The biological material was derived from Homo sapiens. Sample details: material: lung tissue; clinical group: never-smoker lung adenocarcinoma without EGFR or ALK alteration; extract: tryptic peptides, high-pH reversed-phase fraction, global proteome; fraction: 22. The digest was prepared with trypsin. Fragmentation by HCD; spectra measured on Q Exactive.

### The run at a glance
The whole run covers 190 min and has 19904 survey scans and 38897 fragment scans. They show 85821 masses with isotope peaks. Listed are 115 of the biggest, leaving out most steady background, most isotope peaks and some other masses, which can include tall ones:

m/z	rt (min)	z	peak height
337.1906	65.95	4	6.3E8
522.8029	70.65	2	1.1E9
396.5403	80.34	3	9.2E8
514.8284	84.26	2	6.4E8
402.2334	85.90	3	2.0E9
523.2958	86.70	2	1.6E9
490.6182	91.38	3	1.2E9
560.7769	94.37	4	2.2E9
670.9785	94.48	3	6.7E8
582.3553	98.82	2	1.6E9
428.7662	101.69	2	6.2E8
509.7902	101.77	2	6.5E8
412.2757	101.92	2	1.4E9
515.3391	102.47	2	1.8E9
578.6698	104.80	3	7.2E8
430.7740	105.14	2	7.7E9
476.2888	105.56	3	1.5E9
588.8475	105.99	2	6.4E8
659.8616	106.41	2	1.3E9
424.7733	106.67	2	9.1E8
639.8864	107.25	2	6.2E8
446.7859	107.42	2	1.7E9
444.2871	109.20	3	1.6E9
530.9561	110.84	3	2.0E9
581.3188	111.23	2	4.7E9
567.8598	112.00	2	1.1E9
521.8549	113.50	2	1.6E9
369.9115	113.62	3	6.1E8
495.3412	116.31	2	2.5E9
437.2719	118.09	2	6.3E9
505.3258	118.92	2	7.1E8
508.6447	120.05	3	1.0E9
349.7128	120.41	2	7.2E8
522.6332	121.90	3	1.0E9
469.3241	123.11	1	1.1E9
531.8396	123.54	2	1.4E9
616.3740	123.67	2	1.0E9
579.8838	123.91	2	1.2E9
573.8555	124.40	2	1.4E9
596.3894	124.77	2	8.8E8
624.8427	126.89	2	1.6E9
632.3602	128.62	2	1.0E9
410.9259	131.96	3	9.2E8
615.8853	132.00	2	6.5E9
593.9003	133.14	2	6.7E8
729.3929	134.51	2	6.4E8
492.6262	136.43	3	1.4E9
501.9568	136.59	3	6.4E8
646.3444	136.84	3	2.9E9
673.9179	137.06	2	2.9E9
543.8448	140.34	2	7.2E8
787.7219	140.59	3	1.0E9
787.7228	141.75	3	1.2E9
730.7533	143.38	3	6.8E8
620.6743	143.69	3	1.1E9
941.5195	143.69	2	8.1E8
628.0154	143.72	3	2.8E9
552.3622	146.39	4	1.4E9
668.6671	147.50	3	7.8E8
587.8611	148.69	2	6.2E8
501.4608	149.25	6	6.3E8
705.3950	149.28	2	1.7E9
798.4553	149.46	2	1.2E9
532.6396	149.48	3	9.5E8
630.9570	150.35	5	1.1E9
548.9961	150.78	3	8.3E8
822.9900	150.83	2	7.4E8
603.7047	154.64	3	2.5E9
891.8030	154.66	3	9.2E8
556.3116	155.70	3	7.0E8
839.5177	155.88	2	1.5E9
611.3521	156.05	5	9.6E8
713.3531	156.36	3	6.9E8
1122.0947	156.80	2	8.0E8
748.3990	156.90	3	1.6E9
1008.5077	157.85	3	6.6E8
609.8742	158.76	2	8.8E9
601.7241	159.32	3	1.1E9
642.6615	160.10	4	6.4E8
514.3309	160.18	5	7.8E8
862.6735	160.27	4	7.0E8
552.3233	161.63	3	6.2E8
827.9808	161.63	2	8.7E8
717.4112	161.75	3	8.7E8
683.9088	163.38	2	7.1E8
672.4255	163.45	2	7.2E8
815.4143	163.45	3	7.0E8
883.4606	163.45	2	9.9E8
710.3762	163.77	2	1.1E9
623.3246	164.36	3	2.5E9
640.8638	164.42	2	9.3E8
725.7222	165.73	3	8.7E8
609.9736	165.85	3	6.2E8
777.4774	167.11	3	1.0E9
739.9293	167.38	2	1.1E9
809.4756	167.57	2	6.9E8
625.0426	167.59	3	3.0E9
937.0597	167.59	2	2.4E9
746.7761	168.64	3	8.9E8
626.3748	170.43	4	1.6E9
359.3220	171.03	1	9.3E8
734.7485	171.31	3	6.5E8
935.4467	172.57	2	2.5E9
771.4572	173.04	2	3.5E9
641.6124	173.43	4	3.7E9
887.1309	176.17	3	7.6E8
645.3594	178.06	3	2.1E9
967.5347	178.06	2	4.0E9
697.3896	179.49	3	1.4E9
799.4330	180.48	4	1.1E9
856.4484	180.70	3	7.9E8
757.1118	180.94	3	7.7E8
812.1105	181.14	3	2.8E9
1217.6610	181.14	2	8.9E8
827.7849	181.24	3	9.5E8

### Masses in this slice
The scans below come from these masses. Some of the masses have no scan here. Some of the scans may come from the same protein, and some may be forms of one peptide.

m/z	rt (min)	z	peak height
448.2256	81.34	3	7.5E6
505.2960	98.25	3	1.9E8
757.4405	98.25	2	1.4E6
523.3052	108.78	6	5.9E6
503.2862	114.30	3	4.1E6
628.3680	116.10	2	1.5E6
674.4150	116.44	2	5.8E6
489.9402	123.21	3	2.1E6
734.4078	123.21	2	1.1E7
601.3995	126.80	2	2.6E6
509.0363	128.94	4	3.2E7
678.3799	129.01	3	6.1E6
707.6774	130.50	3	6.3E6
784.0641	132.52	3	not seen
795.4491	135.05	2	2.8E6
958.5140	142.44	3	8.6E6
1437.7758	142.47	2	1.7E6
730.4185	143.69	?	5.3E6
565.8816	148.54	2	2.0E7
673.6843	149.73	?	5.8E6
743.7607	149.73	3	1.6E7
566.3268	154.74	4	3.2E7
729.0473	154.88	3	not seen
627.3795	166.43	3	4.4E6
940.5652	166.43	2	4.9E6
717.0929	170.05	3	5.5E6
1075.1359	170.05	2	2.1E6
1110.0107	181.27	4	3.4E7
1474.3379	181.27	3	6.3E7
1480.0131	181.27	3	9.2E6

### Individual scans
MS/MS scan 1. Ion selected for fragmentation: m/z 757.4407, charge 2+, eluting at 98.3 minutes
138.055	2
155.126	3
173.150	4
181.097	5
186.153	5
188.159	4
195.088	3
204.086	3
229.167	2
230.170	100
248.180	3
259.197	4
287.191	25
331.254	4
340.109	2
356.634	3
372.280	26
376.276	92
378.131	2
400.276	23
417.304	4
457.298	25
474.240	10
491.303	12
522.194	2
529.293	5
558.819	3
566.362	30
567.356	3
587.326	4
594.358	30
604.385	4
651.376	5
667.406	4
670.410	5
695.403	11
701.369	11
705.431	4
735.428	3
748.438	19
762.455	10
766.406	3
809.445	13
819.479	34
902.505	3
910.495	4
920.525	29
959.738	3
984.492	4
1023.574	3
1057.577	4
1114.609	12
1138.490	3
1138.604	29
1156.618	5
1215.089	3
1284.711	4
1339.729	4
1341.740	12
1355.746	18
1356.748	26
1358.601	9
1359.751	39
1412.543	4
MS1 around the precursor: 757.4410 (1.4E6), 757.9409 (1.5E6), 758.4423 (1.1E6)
Peak labels: y(1) at 376.276 | y(2) at 491.303 | y(3) at 604.385 | y(4) at 705.431 | y(5) at 762.455 | y(6) at 819.479 | y(7) at 920.525 | y(8) at 1057.577 | y(8)^2+ at 529.293 | y(9) at 1114.609 | b(1) at 287.191 | b(2) at 400.276 | b(3) at 457.298 | b(4) at 594.358 | b(5) at 695.403 | b(7) at 809.445 | b(8) at 910.495 | b(9) at 1023.574 | b(10) at 1138.604 | y(7)-18 at 902.505 | a(1) at 259.197 | a(2) at 372.280 | a(4) at 566.362 | a(5) at 667.406 | parent-18^2+ at 748.438 | internal GH at 195.088 | intact tag at 230.170
Plausible peptides:
1. [+229.1629]-GLGHTGGTLDK[+229.1629] (99%)
From: Thymidine phosphorylase (TYMP, P19971)

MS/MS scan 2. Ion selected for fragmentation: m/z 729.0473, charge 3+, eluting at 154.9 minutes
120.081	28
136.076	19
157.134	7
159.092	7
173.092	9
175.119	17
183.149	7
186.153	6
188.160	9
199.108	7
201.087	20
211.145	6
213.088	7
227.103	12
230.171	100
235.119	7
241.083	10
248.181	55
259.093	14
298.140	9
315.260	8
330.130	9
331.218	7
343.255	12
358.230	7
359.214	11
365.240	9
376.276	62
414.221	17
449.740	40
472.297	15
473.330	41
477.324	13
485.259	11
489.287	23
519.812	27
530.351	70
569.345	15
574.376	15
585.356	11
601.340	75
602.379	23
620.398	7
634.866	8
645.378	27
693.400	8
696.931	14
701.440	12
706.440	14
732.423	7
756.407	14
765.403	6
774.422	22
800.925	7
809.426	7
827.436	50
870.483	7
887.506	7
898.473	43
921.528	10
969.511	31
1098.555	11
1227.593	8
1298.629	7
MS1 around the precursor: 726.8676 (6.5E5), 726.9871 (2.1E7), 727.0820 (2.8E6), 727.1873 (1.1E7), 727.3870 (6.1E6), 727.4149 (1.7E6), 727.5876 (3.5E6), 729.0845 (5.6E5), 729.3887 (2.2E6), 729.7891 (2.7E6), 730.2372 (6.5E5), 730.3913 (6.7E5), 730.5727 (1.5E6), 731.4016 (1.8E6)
Peak labels: y(1) at 376.276 | y(2) at 473.330 | y(3) at 530.351 | y(4) at 645.378 | y(5) at 774.422 | y(6) at 887.506 | b(1) at 359.214 | b(2) at 472.297 | b(3) at 601.340 | b(5) at 827.436 | b(6) at 898.473 | b(7) at 969.511 | b(8) at 1098.555 | b(9) at 1227.593 | b(10) at 1298.629 | y(5)-18 at 756.407 | y(6)-17 at 870.483 | b(5)-18 at 809.426 | a(1) at 331.218 | internal EA-28 at 173.092 | internal EP-28 at 199.108 | internal EA at 201.087 | internal EP at 227.103 | internal EE-18 at 241.083 | internal EE at 259.093 | internal PEA at 298.140 | internal AEE at 330.130 | intact tag at 230.171
Plausible peptides:
1. [+229.1629]-ELEPEAAEEALEN[+0.9840]GPK[+229.1629] (99%)
From: Golgi resident protein GCP60 (ACBD3, Q9H3P7)

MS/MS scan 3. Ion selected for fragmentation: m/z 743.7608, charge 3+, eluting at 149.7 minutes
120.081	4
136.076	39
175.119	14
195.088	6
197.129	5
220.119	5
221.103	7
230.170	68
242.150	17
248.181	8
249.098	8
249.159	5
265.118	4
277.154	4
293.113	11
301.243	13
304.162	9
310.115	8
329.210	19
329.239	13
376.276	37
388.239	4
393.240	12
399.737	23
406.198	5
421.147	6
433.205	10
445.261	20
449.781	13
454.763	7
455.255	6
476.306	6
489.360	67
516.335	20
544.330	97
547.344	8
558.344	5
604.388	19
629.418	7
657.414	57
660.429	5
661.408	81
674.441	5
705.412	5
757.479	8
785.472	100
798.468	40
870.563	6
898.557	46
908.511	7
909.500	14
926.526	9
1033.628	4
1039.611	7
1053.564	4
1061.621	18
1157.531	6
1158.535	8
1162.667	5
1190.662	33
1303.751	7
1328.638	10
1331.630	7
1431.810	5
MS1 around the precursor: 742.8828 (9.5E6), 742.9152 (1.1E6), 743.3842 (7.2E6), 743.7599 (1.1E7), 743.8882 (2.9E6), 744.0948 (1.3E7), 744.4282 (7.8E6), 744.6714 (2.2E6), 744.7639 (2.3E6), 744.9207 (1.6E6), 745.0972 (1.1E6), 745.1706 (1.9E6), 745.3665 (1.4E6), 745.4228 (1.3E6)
Peak labels: y(1) at 376.276 | y(2) at 489.360 | y(3) at 604.388 | y(4) at 661.408 | y(5) at 798.468 | y(5)^2+ at 399.737 | y(6) at 926.526 | y(7) at 1039.611 | b(2) at 388.239 | b(3) at 445.261 | b(4) at 544.330 | b(5) at 657.414 | b(6) at 785.472 | b(7) at 898.557 | b(8) at 1061.621 | b(9) at 1190.662 | b(10) at 1303.751 | b(11) at 1431.810 | y(6)-18 at 908.511 | y(6)-17 at 909.500 | y(6)-18^2+ at 454.763 | y(6)-17^2+ at 455.255 | a(4) at 516.335 | a(5) at 629.418 | a(6) at 757.479 | a(7) at 870.563 | a(8) at 1033.628 | a(9) at 1162.667 | internal HG at 195.088 | internal IQ at 242.150 | internal LY-28 at 249.159 | internal YE-28 at 265.118 | internal LY at 277.154 | internal YE at 293.113 | internal HGD at 310.115 | internal LYE at 406.198 | Y immonium at 136.076 | intact tag at 230.170
Plausible peptides:
1. [+229.1629]-GTGVIQLYEIQHGDLK[+229.1629] (99%)
From: Dynein axonemal assembly factor 10 (DNAAF10, Q96MX6)

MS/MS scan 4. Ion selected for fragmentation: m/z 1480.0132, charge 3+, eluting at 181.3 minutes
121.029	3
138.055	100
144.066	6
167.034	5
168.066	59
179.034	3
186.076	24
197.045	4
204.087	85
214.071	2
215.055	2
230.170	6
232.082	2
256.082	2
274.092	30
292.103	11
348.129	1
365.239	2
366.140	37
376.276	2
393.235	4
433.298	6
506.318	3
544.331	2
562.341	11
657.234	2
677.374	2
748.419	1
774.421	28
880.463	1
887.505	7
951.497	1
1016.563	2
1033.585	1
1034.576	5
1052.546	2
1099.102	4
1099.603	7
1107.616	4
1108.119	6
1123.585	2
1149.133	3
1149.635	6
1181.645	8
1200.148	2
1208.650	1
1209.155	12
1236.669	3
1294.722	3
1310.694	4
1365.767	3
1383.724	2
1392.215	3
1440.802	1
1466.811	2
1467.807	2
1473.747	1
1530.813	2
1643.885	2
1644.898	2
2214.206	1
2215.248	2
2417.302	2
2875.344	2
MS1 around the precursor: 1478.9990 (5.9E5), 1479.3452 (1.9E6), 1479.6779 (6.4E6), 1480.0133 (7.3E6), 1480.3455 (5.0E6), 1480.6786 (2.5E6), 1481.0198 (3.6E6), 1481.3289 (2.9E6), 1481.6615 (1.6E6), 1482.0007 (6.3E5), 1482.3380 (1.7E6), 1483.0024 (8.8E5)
Peak labels: y(1) at 376.276 | y(2) at 433.298 | y(3) at 562.341 | y(5) at 774.421 | y(6) at 887.505 | y(7) at 1034.576 | y(8) at 1181.645 | y(9) at 1294.722 | y(10) at 1365.767 | y(11) at 1466.811 | b(1) at 393.235 | b(2) at 506.318 | b(5) at 748.419 | b(8) at 1033.585 | b(11) at 1440.802 | y(3)-18 at 544.331 | b(8)-17 at 1016.563 | b(10)-17 at 1310.694 | a(1) at 365.239 | HexNAc fragment oxonium at 138.055 | HexNAc fragment oxonium at 144.066 | HexNAc-2H2O oxonium at 168.066 | HexNAc-H2O oxonium at 186.076 | HexNAc oxonium at 204.087 | HexHexNAc oxonium at 366.140 | Y0^2+ at 1107.616 | Y1^2+ at 1209.155 | Y2+Fuc^2+ at 1383.724 | Y0 at 2214.206 | Y1 at 2417.302 | intact tag at 230.170 | Y0^2+ M+1 at 1108.119 | y(11) M+1 at 1467.807
Plausible peptides:
1. [+229.1629]-YLGNATAIFFLPDEGK[+229.1629] carrying about 2223 Da of N-glycan of unsettled composition, taking the precursor as the M+1 isotope peak (90%)
From: Alpha-1-antitrypsin (SERPINA1, P01009)

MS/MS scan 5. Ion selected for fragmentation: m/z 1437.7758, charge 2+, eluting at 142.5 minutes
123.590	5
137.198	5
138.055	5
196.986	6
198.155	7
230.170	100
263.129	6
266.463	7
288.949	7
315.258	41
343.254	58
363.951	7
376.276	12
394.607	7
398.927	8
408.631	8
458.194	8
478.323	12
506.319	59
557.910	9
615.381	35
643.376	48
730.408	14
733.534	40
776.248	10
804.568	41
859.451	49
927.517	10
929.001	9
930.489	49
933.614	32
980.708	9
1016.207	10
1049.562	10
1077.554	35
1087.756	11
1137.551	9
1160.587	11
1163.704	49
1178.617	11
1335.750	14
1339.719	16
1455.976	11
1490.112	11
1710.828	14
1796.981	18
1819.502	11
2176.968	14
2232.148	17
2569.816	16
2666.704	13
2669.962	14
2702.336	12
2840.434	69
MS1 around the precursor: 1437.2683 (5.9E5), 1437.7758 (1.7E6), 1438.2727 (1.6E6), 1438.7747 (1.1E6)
Peak labels: y(1) at 376.276 | y(2) at 733.534 | y(3) at 804.568 | y(4) at 933.614 | y(6) at 1163.704 | y(8) at 1335.750 | y(12) at 1796.981 | b(1) at 343.254 | b(2) at 506.319 | b(3) at 643.376 | b(4) at 730.408 | b(5) at 859.451 | b(6) at 930.489 | b(7) at 1077.554 | b(13) at 1710.828 | b(8)-18 at 1160.587 | a(1) at 315.258 | a(2) at 478.323 | a(3) at 615.381 | a(7) at 1049.562 | intact tag at 230.170
Plausible peptides:
1. [+229.1629]-LYHSEAFTVNFGDTEEAK[+229.1629]K[+229.1629] with an M+1 precursor (99%)
From: Alpha-1-antitrypsin (SERPINA1, P01009)

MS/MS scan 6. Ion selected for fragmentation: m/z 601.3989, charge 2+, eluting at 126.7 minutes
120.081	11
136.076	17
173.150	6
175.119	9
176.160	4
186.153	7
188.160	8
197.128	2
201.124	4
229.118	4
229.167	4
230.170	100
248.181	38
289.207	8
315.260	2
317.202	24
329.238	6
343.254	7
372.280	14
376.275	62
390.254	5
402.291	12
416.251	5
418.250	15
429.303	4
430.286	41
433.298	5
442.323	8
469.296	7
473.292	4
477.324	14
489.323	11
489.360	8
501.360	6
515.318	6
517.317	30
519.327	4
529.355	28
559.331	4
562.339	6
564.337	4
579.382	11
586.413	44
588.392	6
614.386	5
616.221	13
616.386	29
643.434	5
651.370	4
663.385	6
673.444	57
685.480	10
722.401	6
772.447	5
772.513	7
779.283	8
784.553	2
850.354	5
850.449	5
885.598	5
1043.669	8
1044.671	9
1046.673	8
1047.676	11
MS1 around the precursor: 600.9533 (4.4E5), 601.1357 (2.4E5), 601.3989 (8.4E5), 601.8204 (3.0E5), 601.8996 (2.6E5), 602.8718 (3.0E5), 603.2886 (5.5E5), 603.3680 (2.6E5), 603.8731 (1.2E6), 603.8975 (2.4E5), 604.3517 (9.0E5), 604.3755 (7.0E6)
Peak labels: y(1) at 376.275 | y(2) at 477.324 | y(4) at 673.444 | y(5) at 772.513 | y(6) at 885.598 | b(1) at 317.202 | b(2) at 430.286 | b(3) at 529.355 | a(1) at 289.207 | a(2) at 402.291 | a(3) at 501.360 | intact tag at 230.170
Plausible peptides:
1. [+229.1629]-SIVPVTK[+229.1629] (95%)
From: Krev interaction trapped protein 1 (KRIT1, O00522)

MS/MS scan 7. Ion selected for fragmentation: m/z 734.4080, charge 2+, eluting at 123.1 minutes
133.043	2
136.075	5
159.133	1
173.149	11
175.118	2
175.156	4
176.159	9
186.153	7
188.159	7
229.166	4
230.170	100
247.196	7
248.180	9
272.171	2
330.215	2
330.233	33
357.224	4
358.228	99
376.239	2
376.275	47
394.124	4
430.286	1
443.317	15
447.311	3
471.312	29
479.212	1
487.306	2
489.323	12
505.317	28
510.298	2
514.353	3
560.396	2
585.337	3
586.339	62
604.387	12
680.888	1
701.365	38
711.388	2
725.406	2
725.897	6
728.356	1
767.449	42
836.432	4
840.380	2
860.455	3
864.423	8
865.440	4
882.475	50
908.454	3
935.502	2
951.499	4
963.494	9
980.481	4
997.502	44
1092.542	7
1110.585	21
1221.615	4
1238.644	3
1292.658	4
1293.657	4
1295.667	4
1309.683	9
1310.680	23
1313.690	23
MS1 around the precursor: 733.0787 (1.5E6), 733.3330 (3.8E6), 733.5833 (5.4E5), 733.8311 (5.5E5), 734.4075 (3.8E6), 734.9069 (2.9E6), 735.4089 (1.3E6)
Peak labels: y(1) at 376.275 | y(2) at 505.317 | y(3) at 604.387 | y(4) at 767.449 | y(5) at 882.475 | y(6) at 997.502 | y(7) at 1110.585 | b(1) at 358.228 | b(2) at 471.312 | b(3) at 586.339 | b(4) at 701.365 | b(5) at 864.423 | b(6) at 963.494 | b(7) at 1092.542 | y(2)-18 at 487.306 | y(6)-17 at 980.481 | a(1) at 330.233 | a(2) at 443.317 | a(5) at 836.432 | a(6) at 935.502 | parent-18^2+ at 725.406 | parent-17^2+ at 725.897 | internal N[+0.9840]DY at 394.124 | Y immonium at 136.075 | intact tag at 230.170
Plausible peptides:
1. [+229.1629]-QIN[+0.9840]DYVEK[+229.1629] (99%)
From: Alpha-1-antitrypsin (SERPINA1, P01009)

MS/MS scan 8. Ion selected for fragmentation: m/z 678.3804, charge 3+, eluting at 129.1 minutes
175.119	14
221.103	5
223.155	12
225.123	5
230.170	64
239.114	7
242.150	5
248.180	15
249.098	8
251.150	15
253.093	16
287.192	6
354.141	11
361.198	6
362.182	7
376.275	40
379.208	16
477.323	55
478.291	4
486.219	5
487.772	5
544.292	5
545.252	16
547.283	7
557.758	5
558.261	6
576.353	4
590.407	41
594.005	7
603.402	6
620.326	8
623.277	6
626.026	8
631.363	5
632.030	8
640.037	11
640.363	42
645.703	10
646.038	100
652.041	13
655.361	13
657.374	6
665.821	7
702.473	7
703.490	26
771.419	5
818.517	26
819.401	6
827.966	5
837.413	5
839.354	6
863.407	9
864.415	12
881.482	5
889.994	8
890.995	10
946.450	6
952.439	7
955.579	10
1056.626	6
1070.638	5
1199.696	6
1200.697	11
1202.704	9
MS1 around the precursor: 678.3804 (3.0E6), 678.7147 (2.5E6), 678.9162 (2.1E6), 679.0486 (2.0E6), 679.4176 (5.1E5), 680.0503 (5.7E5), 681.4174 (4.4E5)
Peak labels: y(1) at 376.275 | y(2) at 477.323 | y(3) at 590.407 | y(4) at 703.490 | y(5) at 818.517 | y(6) at 955.579 | y(6)^2+ at 478.291 | y(7) at 1056.626 | y(11)^2+ at 771.419 | y(12)^2+ at 827.966 | b(2) at 242.150 | b(3) at 379.208 | b(7) at 864.415 | b(11)^2+ at 665.821 | y(3)-17^2+ at 287.192 | y(8)-18^2+ at 576.353 | b(2)-17 at 225.123 | b(3)-18 at 361.198 | b(3)-17 at 362.182 | internal THD at 354.141 | internal LENE at 486.219 | intact tag at 230.170
Plausible peptides:
1. LQHLENELTHDIITK[+229.1629] (99%)
From: Alpha-1-antitrypsin (SERPINA1, P01009)

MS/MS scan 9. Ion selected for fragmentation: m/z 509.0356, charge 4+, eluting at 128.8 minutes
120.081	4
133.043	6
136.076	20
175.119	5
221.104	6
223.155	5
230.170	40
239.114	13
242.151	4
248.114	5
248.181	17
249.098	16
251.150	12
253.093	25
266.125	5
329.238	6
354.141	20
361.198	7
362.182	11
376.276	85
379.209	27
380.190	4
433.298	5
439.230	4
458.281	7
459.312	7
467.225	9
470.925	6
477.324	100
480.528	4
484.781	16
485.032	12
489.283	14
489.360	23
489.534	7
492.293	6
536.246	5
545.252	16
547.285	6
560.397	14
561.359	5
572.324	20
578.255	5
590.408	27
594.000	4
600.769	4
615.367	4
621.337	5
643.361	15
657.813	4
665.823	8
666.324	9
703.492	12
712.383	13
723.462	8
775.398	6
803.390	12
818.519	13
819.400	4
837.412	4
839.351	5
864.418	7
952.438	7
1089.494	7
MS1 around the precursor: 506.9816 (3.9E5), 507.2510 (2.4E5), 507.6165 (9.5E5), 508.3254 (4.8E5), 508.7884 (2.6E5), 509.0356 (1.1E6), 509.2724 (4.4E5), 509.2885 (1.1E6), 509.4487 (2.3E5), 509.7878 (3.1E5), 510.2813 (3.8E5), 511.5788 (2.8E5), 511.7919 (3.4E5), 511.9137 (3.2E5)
The same neutral mass as scan 8, in a different charge state and at about the same time. Recurring here: scan 8's b(3), b(7), b(11)^2+, y(1), y(2), y(3), y(4) and y(5).
Peak labels: y(1) at 376.276 | y(2) at 477.324 | y(3) at 590.408 | y(4) at 703.492 | y(5) at 818.519 | b(2) at 242.151 | b(3) at 379.209 | b(4) at 492.293 | b(5) at 621.337 | b(7) at 864.418 | b(11)^2+ at 665.823 | y(2)-18 at 459.312 | b(3)-18 at 361.198 | b(3)-17 at 362.182 | internal THD at 354.141 | internal HLE at 380.190 | internal LTHD at 467.225 | intact tag at 230.170 | b(11)^2+ M+1 at 666.324
Plausible peptides:
1. LQHLENELTHDIITK[+229.1629] (99%)
From: Alpha-1-antitrypsin (SERPINA1, P01009)

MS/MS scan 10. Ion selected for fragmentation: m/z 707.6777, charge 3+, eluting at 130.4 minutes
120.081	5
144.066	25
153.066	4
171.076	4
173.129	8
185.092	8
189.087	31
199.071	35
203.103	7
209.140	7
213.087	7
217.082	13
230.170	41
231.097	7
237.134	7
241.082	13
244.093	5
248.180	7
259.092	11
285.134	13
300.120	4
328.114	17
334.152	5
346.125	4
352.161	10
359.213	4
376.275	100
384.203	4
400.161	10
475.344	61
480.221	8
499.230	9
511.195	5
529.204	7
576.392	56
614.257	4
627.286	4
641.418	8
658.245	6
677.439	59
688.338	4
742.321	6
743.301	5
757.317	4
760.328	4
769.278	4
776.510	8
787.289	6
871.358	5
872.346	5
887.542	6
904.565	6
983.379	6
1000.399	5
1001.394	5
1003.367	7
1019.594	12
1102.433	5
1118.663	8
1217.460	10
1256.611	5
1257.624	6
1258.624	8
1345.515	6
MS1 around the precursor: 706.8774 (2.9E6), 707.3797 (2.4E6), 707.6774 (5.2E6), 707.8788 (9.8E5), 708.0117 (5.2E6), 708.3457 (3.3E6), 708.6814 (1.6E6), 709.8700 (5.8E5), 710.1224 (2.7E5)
Peak labels: y(1) at 376.275 | y(2) at 475.344 | y(3) at 576.392 | y(4) at 677.439 | y(5) at 776.510 | y(6) at 904.565 | y(7) at 1019.594 | y(8) at 1118.663 | b(2) at 217.082 | b(3) at 346.125 | b(8) at 1003.367 | b(9) at 1102.433 | b(10) at 1217.460 | b(11) at 1345.515 | y(6)-17 at 887.542 | b(2)-18 at 199.071 | b(3)-18 at 328.114 | a(2) at 189.087 | internal TT-18 at 185.092 | internal TT at 203.103 | internal HV-28 at 209.140 | internal TE-18 at 213.087 | internal TE at 231.097 | internal HV at 237.134 | internal EE-18 at 241.082 | internal DQ at 244.093 | internal EE at 259.092 | internal FH at 285.134 | internal HVD at 352.161 | internal FHV at 384.203 | internal DFH at 400.161 | internal HVDQ at 480.221 | internal DFHV at 499.230 | internal EDFH at 529.204 | F immonium at 120.081 | intact tag at 230.170
Plausible peptides:
1. DTEEEDFHVDQVTTVK[+229.1629] (99%)
From: Alpha-1-antitrypsin (SERPINA1, P01009)

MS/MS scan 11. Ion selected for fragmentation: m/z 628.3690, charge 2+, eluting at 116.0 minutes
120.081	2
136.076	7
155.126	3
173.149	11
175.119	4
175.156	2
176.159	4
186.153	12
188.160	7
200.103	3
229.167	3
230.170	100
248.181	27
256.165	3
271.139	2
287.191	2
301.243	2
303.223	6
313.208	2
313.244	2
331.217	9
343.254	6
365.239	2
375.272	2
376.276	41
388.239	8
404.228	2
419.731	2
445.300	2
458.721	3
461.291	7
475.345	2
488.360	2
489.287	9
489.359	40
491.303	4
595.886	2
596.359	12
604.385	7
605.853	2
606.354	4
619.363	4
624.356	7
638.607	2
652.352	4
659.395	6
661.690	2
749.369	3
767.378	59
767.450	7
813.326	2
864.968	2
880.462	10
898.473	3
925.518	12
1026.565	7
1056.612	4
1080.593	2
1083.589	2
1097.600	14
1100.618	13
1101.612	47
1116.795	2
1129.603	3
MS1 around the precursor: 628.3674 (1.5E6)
Peak labels: y(1) at 376.276 | y(2) at 489.359 | y(3) at 604.385 | y(4) at 767.450 | y(6) at 925.518 | b(1) at 331.217 | b(2) at 388.239 | b(3) at 489.287 | b(4) at 652.352 | b(5) at 767.378 | b(6) at 880.462 | b(5)-18 at 749.369 | a(1) at 303.223 | a(3) at 461.291 | a(4) at 624.356 | parent-18^2+ at 619.363 | Y immonium at 136.076 | intact tag at 230.170
Plausible peptides:
1. [+229.1629]-TGTYDLK[+229.1629] (99%)
From: Alpha-1-antitrypsin (SERPINA1, P01009)

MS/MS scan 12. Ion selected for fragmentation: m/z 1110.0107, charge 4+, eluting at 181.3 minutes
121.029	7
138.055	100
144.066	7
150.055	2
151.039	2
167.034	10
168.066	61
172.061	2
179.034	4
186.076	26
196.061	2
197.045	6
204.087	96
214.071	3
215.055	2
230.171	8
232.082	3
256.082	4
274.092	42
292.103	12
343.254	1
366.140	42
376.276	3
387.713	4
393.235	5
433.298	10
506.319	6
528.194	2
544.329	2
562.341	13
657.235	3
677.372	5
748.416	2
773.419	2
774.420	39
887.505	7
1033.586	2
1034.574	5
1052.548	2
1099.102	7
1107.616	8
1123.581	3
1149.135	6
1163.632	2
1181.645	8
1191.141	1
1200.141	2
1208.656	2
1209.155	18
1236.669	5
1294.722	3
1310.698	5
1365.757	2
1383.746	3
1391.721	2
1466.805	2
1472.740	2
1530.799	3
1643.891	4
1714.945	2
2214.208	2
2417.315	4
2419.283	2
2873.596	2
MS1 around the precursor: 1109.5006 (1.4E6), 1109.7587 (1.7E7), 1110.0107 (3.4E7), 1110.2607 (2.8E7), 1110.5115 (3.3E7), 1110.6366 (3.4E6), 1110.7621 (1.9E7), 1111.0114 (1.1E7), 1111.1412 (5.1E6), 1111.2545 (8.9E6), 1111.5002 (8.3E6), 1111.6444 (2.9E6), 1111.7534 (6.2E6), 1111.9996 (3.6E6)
Peak labels: y(1) at 376.276 | y(2) at 433.298 | y(3) at 562.341 | y(5) at 774.420 | y(5)^2+ at 387.713 | y(6) at 887.505 | y(7) at 1034.574 | y(8) at 1181.645 | y(9) at 1294.722 | y(10) at 1365.757 | y(11) at 1466.805 | b(1) at 393.235 | b(2) at 506.319 | b(5) at 748.416 | b(8) at 1033.586 | y(3)-18 at 544.329 | b(9)-17 at 1163.632 | b(10)-17 at 1310.698 | HexNAc fragment oxonium at 138.055 | HexNAc fragment oxonium at 144.066 | HexNAc-2H2O oxonium at 168.066 | HexNAc-H2O oxonium at 186.076 | HexNAc oxonium at 204.087 | HexHexNAc oxonium at 366.140 | Hex2HexNAc oxonium at 528.194 | Y0^2+ at 1107.616 | Y1^2+ at 1209.155 | Y3^2+ at 1391.721 | Y4^2+ at 1472.740 | Y0 at 2214.208 | Y1 at 2417.315 | intact tag at 230.171
Plausible peptides:
1. [+229.1629]-YLGNATAIFFLPDEGK[+229.1629] with an N-glycan of about 2223 Da, composition not settled (90%)
From: Alpha-1-antitrypsin (SERPINA1, P01009)

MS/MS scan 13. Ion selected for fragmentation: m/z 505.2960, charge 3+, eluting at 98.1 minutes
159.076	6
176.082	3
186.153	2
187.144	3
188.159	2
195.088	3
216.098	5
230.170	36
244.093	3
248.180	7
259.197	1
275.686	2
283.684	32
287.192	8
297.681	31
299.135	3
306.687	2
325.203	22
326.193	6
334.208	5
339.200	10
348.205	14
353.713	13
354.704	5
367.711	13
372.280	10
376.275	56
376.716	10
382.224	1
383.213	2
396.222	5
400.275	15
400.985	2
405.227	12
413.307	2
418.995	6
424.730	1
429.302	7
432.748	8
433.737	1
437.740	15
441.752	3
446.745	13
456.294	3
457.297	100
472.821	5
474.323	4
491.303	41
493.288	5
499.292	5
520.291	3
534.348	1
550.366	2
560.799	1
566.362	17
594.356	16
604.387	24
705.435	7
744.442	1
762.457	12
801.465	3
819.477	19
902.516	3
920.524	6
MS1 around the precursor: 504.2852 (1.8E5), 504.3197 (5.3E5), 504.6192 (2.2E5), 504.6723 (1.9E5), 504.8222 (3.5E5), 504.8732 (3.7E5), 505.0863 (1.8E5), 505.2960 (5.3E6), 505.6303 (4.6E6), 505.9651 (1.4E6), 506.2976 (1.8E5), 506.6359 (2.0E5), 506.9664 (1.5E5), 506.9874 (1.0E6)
The same neutral mass as scan 1, at another charge and at about the same time. Recurring here: scan 1's b(4), y(1), y(2), y(3), y(4), y(5), y(6) and y(7).
Peak labels: y(1) at 376.275 | y(2) at 491.303 | y(3) at 604.387 | y(4) at 705.435 | y(5) at 762.457 | y(6) at 819.477 | y(7) at 920.524 | b(1) at 287.192 | b(2) at 400.275 | b(3) at 457.297 | b(4) at 594.356 | b(4)^2+ at 297.681 | b(5)^2+ at 348.205 | b(6)^2+ at 376.716 | b(7)^2+ at 405.227 | y(5)-18 at 744.442 | y(6)-18 at 801.465 | y(7)-18 at 902.516 | y(8)-18^2+ at 520.291 | b(5)-18^2+ at 339.200 | b(6)-18^2+ at 367.711 | b(7)-18^2+ at 396.222 | b(8)-18^2+ at 446.745 | b(10)-18^2+ at 560.799 | a(1) at 259.197 | a(2) at 372.280 | a(3) at 429.302 | a(4) at 566.362 | parent-18^3+ at 499.292 | internal TG at 159.076 | internal GH at 195.088 | internal TGG at 216.098 | intact tag at 230.170
Plausible peptides:
1. [+229.1629]-GLGHTGGTLDK[+229.1629] (99%)
From: Thymidine phosphorylase (TYMP, P19971)

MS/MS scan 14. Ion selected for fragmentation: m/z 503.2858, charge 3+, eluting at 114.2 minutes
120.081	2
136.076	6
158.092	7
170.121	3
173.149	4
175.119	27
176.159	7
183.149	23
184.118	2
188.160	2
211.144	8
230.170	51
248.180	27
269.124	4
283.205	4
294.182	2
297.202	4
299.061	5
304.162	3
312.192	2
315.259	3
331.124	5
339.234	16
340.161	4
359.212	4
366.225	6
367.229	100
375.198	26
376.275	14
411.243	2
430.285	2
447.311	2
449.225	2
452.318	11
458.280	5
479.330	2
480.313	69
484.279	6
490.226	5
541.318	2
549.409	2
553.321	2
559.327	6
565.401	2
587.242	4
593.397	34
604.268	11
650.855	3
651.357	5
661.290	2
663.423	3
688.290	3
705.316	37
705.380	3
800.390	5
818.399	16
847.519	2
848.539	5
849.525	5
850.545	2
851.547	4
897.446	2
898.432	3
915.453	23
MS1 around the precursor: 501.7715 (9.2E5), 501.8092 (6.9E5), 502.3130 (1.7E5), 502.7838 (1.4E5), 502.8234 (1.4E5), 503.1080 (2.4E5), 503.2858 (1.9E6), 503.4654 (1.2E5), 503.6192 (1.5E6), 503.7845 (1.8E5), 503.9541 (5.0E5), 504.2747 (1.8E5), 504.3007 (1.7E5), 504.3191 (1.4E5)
Peak labels: y(1) at 175.119 | y(2) at 304.162 | y(3) at 375.198 | y(4) at 490.226 | y(5) at 604.268 | y(6) at 705.316 | y(7) at 818.399 | y(8) at 915.453 | b(1) at 367.229 | b(1)^2+ at 184.118 | b(2) at 480.313 | b(3) at 593.397 | b(3)^2+ at 297.202 | y(1)-17 at 158.092 | y(5)-17 at 587.242 | y(6)-17 at 688.290 | y(7)-18 at 800.390 | y(8)-18 at 897.446 | y(8)-17 at 898.432 | y(8)-18^2+ at 449.225 | a(1) at 339.234 | a(2) at 452.318 | a(3) at 565.401 | internal LP-28 at 183.149 | internal LP at 211.144 | internal PLT-18 at 294.182 | internal PLT at 312.192 | internal TND at 331.124 | intact tag at 230.170
Plausible peptides:
1. [+229.1629]-HILPLTNDAER (99%)
From: Integrin beta-6 (ITGB6, P18564)

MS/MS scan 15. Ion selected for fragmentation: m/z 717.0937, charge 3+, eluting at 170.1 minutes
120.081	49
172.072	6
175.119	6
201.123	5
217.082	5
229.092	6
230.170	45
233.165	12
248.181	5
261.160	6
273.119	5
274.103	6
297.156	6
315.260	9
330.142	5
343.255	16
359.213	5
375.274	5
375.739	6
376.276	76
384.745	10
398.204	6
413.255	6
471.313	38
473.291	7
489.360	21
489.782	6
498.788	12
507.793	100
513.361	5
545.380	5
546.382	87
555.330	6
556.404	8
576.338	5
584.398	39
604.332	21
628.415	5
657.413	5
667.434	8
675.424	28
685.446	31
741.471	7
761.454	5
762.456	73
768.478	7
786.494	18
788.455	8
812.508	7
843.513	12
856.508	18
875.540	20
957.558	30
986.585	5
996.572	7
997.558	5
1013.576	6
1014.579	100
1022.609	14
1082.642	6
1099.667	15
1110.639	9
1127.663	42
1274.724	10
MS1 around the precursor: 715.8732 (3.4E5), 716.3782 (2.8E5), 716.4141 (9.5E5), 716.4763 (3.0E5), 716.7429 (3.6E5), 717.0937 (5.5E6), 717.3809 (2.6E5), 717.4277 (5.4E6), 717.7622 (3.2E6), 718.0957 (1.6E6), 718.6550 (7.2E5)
Peak labels: y(1) at 376.276 | y(2) at 489.360 | y(3) at 546.382 | y(4) at 675.424 | y(5) at 762.456 | y(6) at 875.540 | y(7) at 1022.609 | b(1) at 343.255 | b(2) at 471.313 | b(3) at 584.398 | b(4) at 685.446 | b(5) at 786.494 | b(6) at 843.513 | b(7) at 957.558 | b(8) at 1014.579 | b(9) at 1127.663 | b(10) at 1274.724 | y(4)-18 at 657.413 | b(4)-18 at 667.434 | b(5)-18 at 768.478 | b(8)-18 at 996.572 | b(8)-17 at 997.558 | b(9)-17 at 1110.639 | a(1) at 315.260 | a(3) at 556.404 | a(8) at 986.585 | a(9) at 1099.667 | internal GN at 172.072 | internal LS at 201.123 | internal SE at 217.082 | internal GNG at 229.092 | internal LF-28 at 233.165 | internal LF at 261.160 | internal TGN at 273.119 | internal SEG at 274.103 | internal TGNG at 330.142 | F immonium at 120.081 | intact tag at 230.170
Plausible peptides:
1. [+229.1629]-LQLTTGNGLFLSEGLK[+229.1629] (99%)
From: Alpha-1-antitrypsin (SERPINA1, P01009)

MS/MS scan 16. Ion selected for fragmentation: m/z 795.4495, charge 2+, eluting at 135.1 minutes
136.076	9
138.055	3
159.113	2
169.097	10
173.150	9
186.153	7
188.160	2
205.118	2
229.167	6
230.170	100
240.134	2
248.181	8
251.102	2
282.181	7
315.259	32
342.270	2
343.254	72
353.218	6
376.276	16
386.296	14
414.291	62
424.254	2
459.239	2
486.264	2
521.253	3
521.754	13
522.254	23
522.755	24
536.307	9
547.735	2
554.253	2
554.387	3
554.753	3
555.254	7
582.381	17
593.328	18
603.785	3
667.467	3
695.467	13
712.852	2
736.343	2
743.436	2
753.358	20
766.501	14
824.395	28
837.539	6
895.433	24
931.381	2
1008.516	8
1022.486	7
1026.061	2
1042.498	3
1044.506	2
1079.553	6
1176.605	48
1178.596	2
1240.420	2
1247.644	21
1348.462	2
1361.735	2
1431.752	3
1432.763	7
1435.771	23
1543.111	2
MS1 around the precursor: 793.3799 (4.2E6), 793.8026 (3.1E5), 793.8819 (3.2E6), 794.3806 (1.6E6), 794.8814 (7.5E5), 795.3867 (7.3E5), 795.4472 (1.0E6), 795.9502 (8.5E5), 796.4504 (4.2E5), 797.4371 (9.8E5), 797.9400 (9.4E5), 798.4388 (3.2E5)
Peak labels: y(1) at 376.276 | y(2) at 536.307 | y(3) at 593.328 | y(4) at 753.358 | y(5) at 824.395 | y(6) at 895.433 | y(7) at 1008.516 | y(8) at 1079.553 | y(9) at 1176.605 | y(10) at 1247.644 | b(1) at 343.254 | b(2) at 414.291 | b(4) at 582.381 | b(5) at 695.467 | b(6) at 766.501 | b(7) at 837.539 | a(1) at 315.259 | a(2) at 386.296 | a(4) at 554.387 | a(5) at 667.467 | internal AP at 169.097 | internal APA at 240.134 | internal PAL at 282.181 | internal APAL at 353.218 | internal PALAA at 424.254 | intact tag at 230.170
Plausible peptides:
1. [+229.1629]-LAPALAAC[+57.0215]GC[+57.0215]K[+229.1629] (99%)
From: Thymidine phosphorylase (TYMP, P19971)

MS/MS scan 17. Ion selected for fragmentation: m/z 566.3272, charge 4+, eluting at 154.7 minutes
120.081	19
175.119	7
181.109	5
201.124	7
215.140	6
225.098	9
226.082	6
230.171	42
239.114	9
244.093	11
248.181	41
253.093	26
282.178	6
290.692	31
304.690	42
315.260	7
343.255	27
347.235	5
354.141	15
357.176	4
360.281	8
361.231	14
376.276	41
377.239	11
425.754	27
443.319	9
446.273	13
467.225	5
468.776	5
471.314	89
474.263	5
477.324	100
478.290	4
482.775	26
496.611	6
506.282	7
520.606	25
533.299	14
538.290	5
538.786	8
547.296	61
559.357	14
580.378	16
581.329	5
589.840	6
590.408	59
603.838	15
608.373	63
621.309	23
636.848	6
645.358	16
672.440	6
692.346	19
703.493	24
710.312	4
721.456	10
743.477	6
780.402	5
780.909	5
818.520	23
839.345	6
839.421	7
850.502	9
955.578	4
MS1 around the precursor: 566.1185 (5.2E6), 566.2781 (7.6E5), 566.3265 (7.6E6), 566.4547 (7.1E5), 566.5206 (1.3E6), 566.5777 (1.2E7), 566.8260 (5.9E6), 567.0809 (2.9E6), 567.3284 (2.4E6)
Relative to scan 8, the neutral mass is about 229.16 Da heavier. The peaks in common include scan 8's y(1), y(2), y(3), y(4), y(5), y(6) and y(6)^2+. Moved by the same mass, divided by the ion's charge: that scan's b(2) to 471.314, b(3) to 608.373, b(11)^2+ to 780.402.
Peak labels: y(1) at 376.276 | y(2) at 477.324 | y(3) at 590.408 | y(4) at 703.493 | y(5) at 818.520 | y(6) at 955.578 | y(6)^2+ at 478.290 | b(1) at 343.255 | b(2) at 471.314 | b(3) at 608.373 | b(3)^2+ at 304.690 | b(4) at 721.456 | b(4)^2+ at 361.231 | b(5) at 850.502 | b(5)^2+ at 425.754 | b(6)^2+ at 482.775 | b(7)^2+ at 547.296 | b(8)^2+ at 603.838 | b(11)^2+ at 780.402 | b(11)^3+ at 520.606 | b(6)-17^2+ at 474.263 | b(7)-18^2+ at 538.290 | b(7)-17^2+ at 538.786 | b(9)-18^2+ at 645.358 | a(1) at 315.260 | a(2) at 443.319 | a(3) at 580.378 | internal LT at 215.140 | internal HD-28 at 225.098 | internal EN-18 at 226.082 | internal TH at 239.114 | internal EN at 244.093 | internal HD at 253.093 | internal THD at 354.141 | internal LEN at 357.176 | internal LTHD at 467.225 | intact tag at 230.171 | b(11)^2+ M+1 at 780.909
Plausible peptides:
1. [+229.1629]-LQHLENELTHDIITK[+229.1629] (99%)
From: Alpha-1-antitrypsin (SERPINA1, P01009)

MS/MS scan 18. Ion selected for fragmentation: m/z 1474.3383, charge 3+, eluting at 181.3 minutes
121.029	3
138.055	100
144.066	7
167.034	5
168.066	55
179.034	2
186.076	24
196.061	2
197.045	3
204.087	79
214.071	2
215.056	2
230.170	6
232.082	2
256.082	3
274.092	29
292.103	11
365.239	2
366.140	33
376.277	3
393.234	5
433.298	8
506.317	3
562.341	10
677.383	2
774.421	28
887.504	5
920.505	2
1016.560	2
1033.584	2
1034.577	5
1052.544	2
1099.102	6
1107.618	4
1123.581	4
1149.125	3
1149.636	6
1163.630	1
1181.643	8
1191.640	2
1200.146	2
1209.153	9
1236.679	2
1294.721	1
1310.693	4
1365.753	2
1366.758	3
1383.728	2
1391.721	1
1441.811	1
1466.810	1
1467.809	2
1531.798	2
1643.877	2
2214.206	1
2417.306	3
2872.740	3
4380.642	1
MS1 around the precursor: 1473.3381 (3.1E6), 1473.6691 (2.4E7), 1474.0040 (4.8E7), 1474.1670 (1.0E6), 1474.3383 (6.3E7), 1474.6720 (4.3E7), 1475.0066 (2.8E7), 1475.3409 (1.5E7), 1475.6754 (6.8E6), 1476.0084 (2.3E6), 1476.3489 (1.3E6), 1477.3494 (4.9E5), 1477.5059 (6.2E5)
Peak labels: y(1) at 376.277 | y(2) at 433.298 | y(3) at 562.341 | y(5) at 774.421 | y(6) at 887.504 | y(7) at 1034.577 | y(8) at 1181.643 | y(9) at 1294.721 | y(10) at 1365.753 | y(11) at 1466.810 | b(1) at 393.234 | b(2) at 506.317 | b(4) at 677.383 | b(7) at 920.505 | b(8) at 1033.584 | b(8)-17 at 1016.560 | b(9)-17 at 1163.630 | b(10)-17 at 1310.693 | a(1) at 365.239 | HexNAc fragment oxonium at 138.055 | HexNAc fragment oxonium at 144.066 | HexNAc-2H2O oxonium at 168.066 | HexNAc-H2O oxonium at 186.076 | HexNAc oxonium at 204.087 | NeuAc-H2O oxonium at 274.092 | NeuAc oxonium at 292.103 | HexHexNAc oxonium at 366.140 | Y0^2+ at 1107.618 | Y1^2+ at 1209.153 | Y3^2+ at 1391.721 | Y0 at 2214.206 | Y1 at 2417.306 | intact tag at 230.170 | y(10) M+1 at 1366.758 | y(11) M+1 at 1467.809
Plausible peptides:
1. [+229.1629]-YLGN[+2204.7724]ATAIFFLPDEGK[+229.1629] with an M+2 precursor (90%)
From: Alpha-1-antitrypsin (SERPINA1, P01009)

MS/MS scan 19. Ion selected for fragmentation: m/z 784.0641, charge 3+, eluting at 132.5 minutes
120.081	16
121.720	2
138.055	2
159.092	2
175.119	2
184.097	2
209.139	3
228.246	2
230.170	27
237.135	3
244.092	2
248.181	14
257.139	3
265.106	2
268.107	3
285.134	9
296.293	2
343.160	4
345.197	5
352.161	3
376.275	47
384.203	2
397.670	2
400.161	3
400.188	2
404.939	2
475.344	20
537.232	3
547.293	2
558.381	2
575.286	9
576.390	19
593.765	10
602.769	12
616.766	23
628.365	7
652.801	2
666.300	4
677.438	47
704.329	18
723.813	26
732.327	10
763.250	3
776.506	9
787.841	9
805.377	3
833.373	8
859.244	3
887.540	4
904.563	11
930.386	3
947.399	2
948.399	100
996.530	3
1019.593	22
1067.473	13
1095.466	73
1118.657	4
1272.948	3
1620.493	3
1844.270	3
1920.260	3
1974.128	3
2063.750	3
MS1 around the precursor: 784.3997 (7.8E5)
Compared with scan 10, the neutral mass is about 229.16 Da heavier. The peaks in common include that scan's y(1), y(2), y(3), y(4), y(5), y(6), y(7) and y(8). Moved by the same mass: scan 10's b(3) to 575.286.
Peak labels: y(1) at 376.275 | y(2) at 475.344 | y(3) at 576.390 | y(4) at 677.438 | y(5) at 776.506 | y(6) at 904.563 | y(7) at 1019.593 | y(8) at 1118.657 | y(9)^2+ at 628.365 | b(1) at 345.197 | b(3) at 575.286 | b(4) at 704.329 | b(5) at 833.373 | b(6) at 948.399 | b(7) at 1095.466 | b(8)^2+ at 616.766 | b(9)^2+ at 666.300 | b(10)^2+ at 723.813 | b(11)^2+ at 787.841 | y(3)-18 at 558.381 | y(6)-17 at 887.540 | b(6)-18 at 930.386 | a(3) at 547.293 | a(5) at 805.377 | a(7) at 1067.473 | internal HV-28 at 209.139 | internal HV at 237.135 | internal DQ at 244.092 | internal FH-28 at 257.139 | internal FH at 285.134 | internal VDQ at 343.160 | internal HVD at 352.161 | internal FHV at 384.203 | internal DFH at 400.161 | F immonium at 120.081 | intact tag at 230.170
Plausible peptides:
1. [+229.1629]-DTEEEDFHVDQVTTVK[+229.1629] (99%)
From: Alpha-1-antitrypsin (SERPINA1, P01009)

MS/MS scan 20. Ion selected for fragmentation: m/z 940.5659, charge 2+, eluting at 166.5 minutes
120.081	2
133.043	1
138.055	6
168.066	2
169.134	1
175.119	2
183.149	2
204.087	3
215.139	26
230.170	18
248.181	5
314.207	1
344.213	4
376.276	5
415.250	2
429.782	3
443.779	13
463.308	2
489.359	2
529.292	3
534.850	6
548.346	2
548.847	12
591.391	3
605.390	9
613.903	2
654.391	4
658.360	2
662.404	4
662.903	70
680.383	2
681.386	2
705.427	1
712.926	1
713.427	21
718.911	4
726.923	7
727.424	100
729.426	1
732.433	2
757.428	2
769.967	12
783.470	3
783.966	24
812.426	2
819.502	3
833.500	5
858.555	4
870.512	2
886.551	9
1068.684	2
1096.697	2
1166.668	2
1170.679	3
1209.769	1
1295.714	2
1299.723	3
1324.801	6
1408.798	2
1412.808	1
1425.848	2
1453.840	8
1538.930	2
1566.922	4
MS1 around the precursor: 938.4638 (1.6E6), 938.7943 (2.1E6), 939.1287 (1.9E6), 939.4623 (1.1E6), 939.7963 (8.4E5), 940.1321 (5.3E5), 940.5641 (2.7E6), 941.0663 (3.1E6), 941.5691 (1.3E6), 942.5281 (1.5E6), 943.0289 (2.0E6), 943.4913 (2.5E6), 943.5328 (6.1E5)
Peak labels: y(2) at 215.139 | y(3) at 314.207 | b(1) at 344.213 | b(2) at 415.250 | b(3) at 529.292 | b(4) at 886.551 | b(6) at 1096.697 | b(6)^2+ at 548.847 | b(7) at 1209.769 | b(7)^2+ at 605.390 | b(8) at 1324.801 | b(8)^2+ at 662.903 | b(9) at 1453.840 | b(9)^2+ at 727.424 | b(10) at 1566.922 | b(10)^2+ at 783.966 | b(11)^2+ at 833.500 | b(8)-17^2+ at 654.391 | b(9)-17^2+ at 718.911 | a(4) at 858.555 | a(9) at 1425.848 | a(10) at 1538.930 | internal PLLDEI at 681.386 | intact tag at 230.170
Plausible peptides:
1. [+229.1629]-NANK[+229.1629]PLLDEIVPV (99%)
From: Golgi resident protein GCP60 (ACBD3, Q9H3P7)

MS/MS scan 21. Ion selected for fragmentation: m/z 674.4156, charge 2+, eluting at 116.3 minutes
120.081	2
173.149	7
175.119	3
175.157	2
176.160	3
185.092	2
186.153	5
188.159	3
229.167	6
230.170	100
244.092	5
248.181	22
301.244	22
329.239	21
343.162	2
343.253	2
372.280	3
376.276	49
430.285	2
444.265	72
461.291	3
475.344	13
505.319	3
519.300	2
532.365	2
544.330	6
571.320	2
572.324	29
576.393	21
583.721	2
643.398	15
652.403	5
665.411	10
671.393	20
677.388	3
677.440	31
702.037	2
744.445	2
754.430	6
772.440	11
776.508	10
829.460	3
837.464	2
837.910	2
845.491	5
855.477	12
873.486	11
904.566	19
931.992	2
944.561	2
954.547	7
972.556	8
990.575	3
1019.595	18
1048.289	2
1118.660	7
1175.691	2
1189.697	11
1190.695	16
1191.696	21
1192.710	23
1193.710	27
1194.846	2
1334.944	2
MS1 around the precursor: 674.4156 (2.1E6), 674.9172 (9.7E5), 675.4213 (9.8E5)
Against scan 10, this peptide measures about 773.19 Da lighter. The peaks in common include that scan's y(1), y(2), y(3), y(4), y(5), y(6) and y(7). Shifted by that mass: that scan's b(9) to 329.239 (b(1) here), b(10) to 444.265 (b(2) here), b(11) to 572.324 (b(3) here).
Peak labels: y(1) at 376.276 | y(2) at 475.344 | y(3) at 576.393 | y(4) at 677.440 | y(5) at 776.508 | y(6) at 904.566 | y(7) at 1019.595 | b(1) at 329.239 | b(2) at 444.265 | b(3) at 572.324 | b(4) at 671.393 | b(5) at 772.440 | b(6) at 873.486 | b(7) at 972.556 | b(5)-18 at 754.430 | b(6)-18 at 855.477 | b(7)-18 at 954.547 | a(1) at 301.244 | a(3) at 544.330 | a(4) at 643.398 | a(5) at 744.445 | a(6) at 845.491 | a(7) at 944.561 | parent-18^2+ at 665.411 | internal DQ at 244.092 | internal DQV at 343.162 | intact tag at 230.170
Plausible peptides:
1. [+229.1629]-VDQVTTVK[+229.1629] (99%)
From: Alpha-1-antitrypsin (SERPINA1, P01009)

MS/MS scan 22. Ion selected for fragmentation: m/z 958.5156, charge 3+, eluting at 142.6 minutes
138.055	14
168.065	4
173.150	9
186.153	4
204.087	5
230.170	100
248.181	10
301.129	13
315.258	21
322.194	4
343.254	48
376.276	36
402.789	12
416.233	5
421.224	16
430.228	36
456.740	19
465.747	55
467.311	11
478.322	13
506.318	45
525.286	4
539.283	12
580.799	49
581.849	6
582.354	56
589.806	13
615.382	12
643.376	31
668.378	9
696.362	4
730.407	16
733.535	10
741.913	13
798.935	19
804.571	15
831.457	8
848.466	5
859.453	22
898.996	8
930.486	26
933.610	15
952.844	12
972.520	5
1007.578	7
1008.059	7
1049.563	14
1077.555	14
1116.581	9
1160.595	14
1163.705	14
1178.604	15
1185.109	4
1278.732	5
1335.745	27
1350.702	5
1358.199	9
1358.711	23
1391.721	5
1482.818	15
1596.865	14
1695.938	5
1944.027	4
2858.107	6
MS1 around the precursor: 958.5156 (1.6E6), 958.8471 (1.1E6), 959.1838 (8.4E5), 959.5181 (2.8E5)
Peak labels: y(1) at 376.276 | y(2) at 733.535 | y(3) at 804.571 | y(3)^2+ at 402.789 | y(4) at 933.610 | y(4)^2+ at 467.311 | y(6) at 1163.705 | y(6)^2+ at 582.354 | y(7) at 1278.732 | y(8) at 1335.745 | y(8)^2+ at 668.378 | y(9) at 1482.818 | y(9)^2+ at 741.913 | y(10) at 1596.865 | y(10)^2+ at 798.935 | y(11) at 1695.938 | y(11)^2+ at 848.466 | y(12)^2+ at 898.996 | y(13)^2+ at 972.520 | b(1) at 343.254 | b(2) at 506.318 | b(3) at 643.376 | b(3)^2+ at 322.194 | b(4) at 730.407 | b(5) at 859.453 | b(5)^2+ at 430.228 | b(6) at 930.486 | b(6)^2+ at 465.747 | b(7) at 1077.555 | b(7)^2+ at 539.283 | b(8) at 1178.604 | b(8)^2+ at 589.806 | b(10) at 1391.721 | b(10)^2+ at 696.362 | b(5)-18^2+ at 421.224 | b(6)-18^2+ at 456.740 | b(8)-18 at 1160.595 | b(8)-18^2+ at 580.799 | a(1) at 315.258 | a(2) at 478.322 | a(3) at 615.382 | a(5) at 831.457 | a(7) at 1049.563 | parent-17^3+ at 952.844 | internal YH at 301.129 | intact tag at 230.170
Plausible peptides:
1. [+229.1629]-LYHSEAFTVNFGDTEEAK[+229.1629]K[+229.1629] (99%)
From: Alpha-1-antitrypsin (SERPINA1, P01009)

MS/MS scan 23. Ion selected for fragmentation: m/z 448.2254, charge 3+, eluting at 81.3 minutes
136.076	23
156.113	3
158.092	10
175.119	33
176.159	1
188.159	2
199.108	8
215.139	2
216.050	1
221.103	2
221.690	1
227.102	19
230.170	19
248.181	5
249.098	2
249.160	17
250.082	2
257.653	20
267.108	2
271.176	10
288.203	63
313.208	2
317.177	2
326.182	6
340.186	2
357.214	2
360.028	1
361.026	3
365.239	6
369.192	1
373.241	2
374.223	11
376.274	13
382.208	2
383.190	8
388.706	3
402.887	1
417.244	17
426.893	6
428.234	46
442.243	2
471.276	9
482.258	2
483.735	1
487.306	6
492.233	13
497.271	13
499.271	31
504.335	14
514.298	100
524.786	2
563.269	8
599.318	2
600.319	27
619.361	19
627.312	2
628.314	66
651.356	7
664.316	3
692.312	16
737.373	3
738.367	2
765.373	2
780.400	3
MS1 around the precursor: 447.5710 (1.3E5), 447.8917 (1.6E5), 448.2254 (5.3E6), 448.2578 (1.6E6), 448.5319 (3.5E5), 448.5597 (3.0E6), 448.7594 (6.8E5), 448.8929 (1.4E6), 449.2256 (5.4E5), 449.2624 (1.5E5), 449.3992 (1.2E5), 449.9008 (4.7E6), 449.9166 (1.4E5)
Peak labels: y(1) at 175.119 | y(2) at 288.203 | y(3) at 417.244 | y(4) at 514.298 | y(4)^2+ at 257.653 | y(5) at 651.356 | y(5)^2+ at 326.182 | y(6) at 780.400 | y(8)^2+ at 483.735 | b(2) at 492.233 | b(3) at 563.269 | b(4) at 692.312 | y(1)-17 at 158.092 | y(2)-17 at 271.176 | y(4)-17 at 497.271 | y(5)-18^2+ at 317.177 | b(2)-64 at 428.234 | b(3)-64 at 499.271 | b(4)-64 at 628.314 | b(5)-64 at 765.373 | a(4) at 664.316 | parent-64^3+ at 426.893 | internal PE-28 at 199.108 | internal PE at 227.102 | internal EH-18 at 249.098 | internal EH at 267.108 | internal PEL at 340.186 | intact tag at 230.170
Plausible peptides:
1. [+229.1629]-M[+15.9949]DAEHPELR (99%)
From: Secernin-1 (SCRN1, Q12765)

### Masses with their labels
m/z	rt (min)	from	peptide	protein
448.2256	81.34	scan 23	[+229.1629]-M[+15.9949]DAEHPELR	SCRN1
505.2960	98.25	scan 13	[+229.1629]-GLGHTGGTLDK[+229.1629]	TYMP
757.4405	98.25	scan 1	[+229.1629]-GLGHTGGTLDK[+229.1629]	TYMP
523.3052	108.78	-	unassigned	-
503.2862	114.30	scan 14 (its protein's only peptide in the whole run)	[+229.1629]-HILPLTNDAER	ITGB6 (rests on one peptide)
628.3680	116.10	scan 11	[+229.1629]-TGTYDLK[+229.1629]	SERPINA1
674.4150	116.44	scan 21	[+229.1629]-VDQVTTVK[+229.1629]	SERPINA1
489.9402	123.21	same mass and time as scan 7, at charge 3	[+229.1629]-QIN[+0.9840]DYVEK[+229.1629]	SERPINA1
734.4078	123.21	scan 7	[+229.1629]-QIN[+0.9840]DYVEK[+229.1629]	SERPINA1
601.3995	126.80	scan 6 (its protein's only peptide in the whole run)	[+229.1629]-SIVPVTK[+229.1629]	KRIT1 (rests on one peptide)
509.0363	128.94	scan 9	LQHLENELTHDIITK[+229.1629]	SERPINA1
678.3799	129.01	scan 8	LQHLENELTHDIITK[+229.1629]	SERPINA1
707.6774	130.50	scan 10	DTEEEDFHVDQVTTVK[+229.1629]	SERPINA1
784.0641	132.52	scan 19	[+229.1629]-DTEEEDFHVDQVTTVK[+229.1629]	SERPINA1
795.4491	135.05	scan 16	[+229.1629]-LAPALAAC[+57.0215]GC[+57.0215]K[+229.1629]	TYMP
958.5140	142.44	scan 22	[+229.1629]-LYHSEAFTVNFGDTEEAK[+229.1629]K[+229.1629]	SERPINA1
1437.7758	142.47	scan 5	[+229.1629]-LYHSEAFTVNFGDTEEAK[+229.1629]K[+229.1629] with an M+1 precursor	SERPINA1
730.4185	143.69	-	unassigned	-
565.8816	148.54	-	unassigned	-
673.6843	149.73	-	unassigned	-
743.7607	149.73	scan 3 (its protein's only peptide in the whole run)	[+229.1629]-GTGVIQLYEIQHGDLK[+229.1629]	DNAAF10 (rests on one peptide)
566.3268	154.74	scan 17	[+229.1629]-LQHLENELTHDIITK[+229.1629]	SERPINA1
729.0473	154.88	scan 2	[+229.1629]-ELEPEAAEEALEN[+0.9840]GPK[+229.1629]	ACBD3
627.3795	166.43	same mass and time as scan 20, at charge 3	[+229.1629]-NANK[+229.1629]PLLDEIVPV	ACBD3
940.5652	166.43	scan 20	[+229.1629]-NANK[+229.1629]PLLDEIVPV	ACBD3
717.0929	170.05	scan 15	[+229.1629]-LQLTTGNGLFLSEGLK[+229.1629]	SERPINA1
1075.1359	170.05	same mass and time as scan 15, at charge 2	[+229.1629]-LQLTTGNGLFLSEGLK[+229.1629]	SERPINA1
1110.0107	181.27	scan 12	[+229.1629]-YLGNATAIFFLPDEGK[+229.1629] carrying about 2223 Da of N-glycan of unsettled composition	SERPINA1
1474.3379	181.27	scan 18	[+229.1629]-YLGN[+2204.7724]ATAIFFLPDEGK[+229.1629] with an M+2 precursor	SERPINA1
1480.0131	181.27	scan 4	[+229.1629]-YLGNATAIFFLPDEGK[+229.1629], glycosylated (about 2223 Da of glycan, composition uncertain), taking the precursor as the M+1 isotope peak	SERPINA1

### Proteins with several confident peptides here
- Scans 1, 13 and 16: 2 peptides of Thymidine phosphorylase (TYMP, P19971). These scans cover residues 129-139 and 147-157 of its 482 residues.
- Scans 2 and 20: 2 peptides of Golgi resident protein GCP60 (ACBD3, Q9H3P7). These scans cover residues 348-363 and 470-482 of its 528 residues.
- Scans 4, 5, 7, 8, 9, 10, 11, 12, 15, 17, 18, 19, 21 and 22: 8 peptides of Alpha-1-antitrypsin (SERPINA1, P01009). These scans cover residues 134-149, 161-187, 226-241, 268-298 and 318-324 of its 418 residues.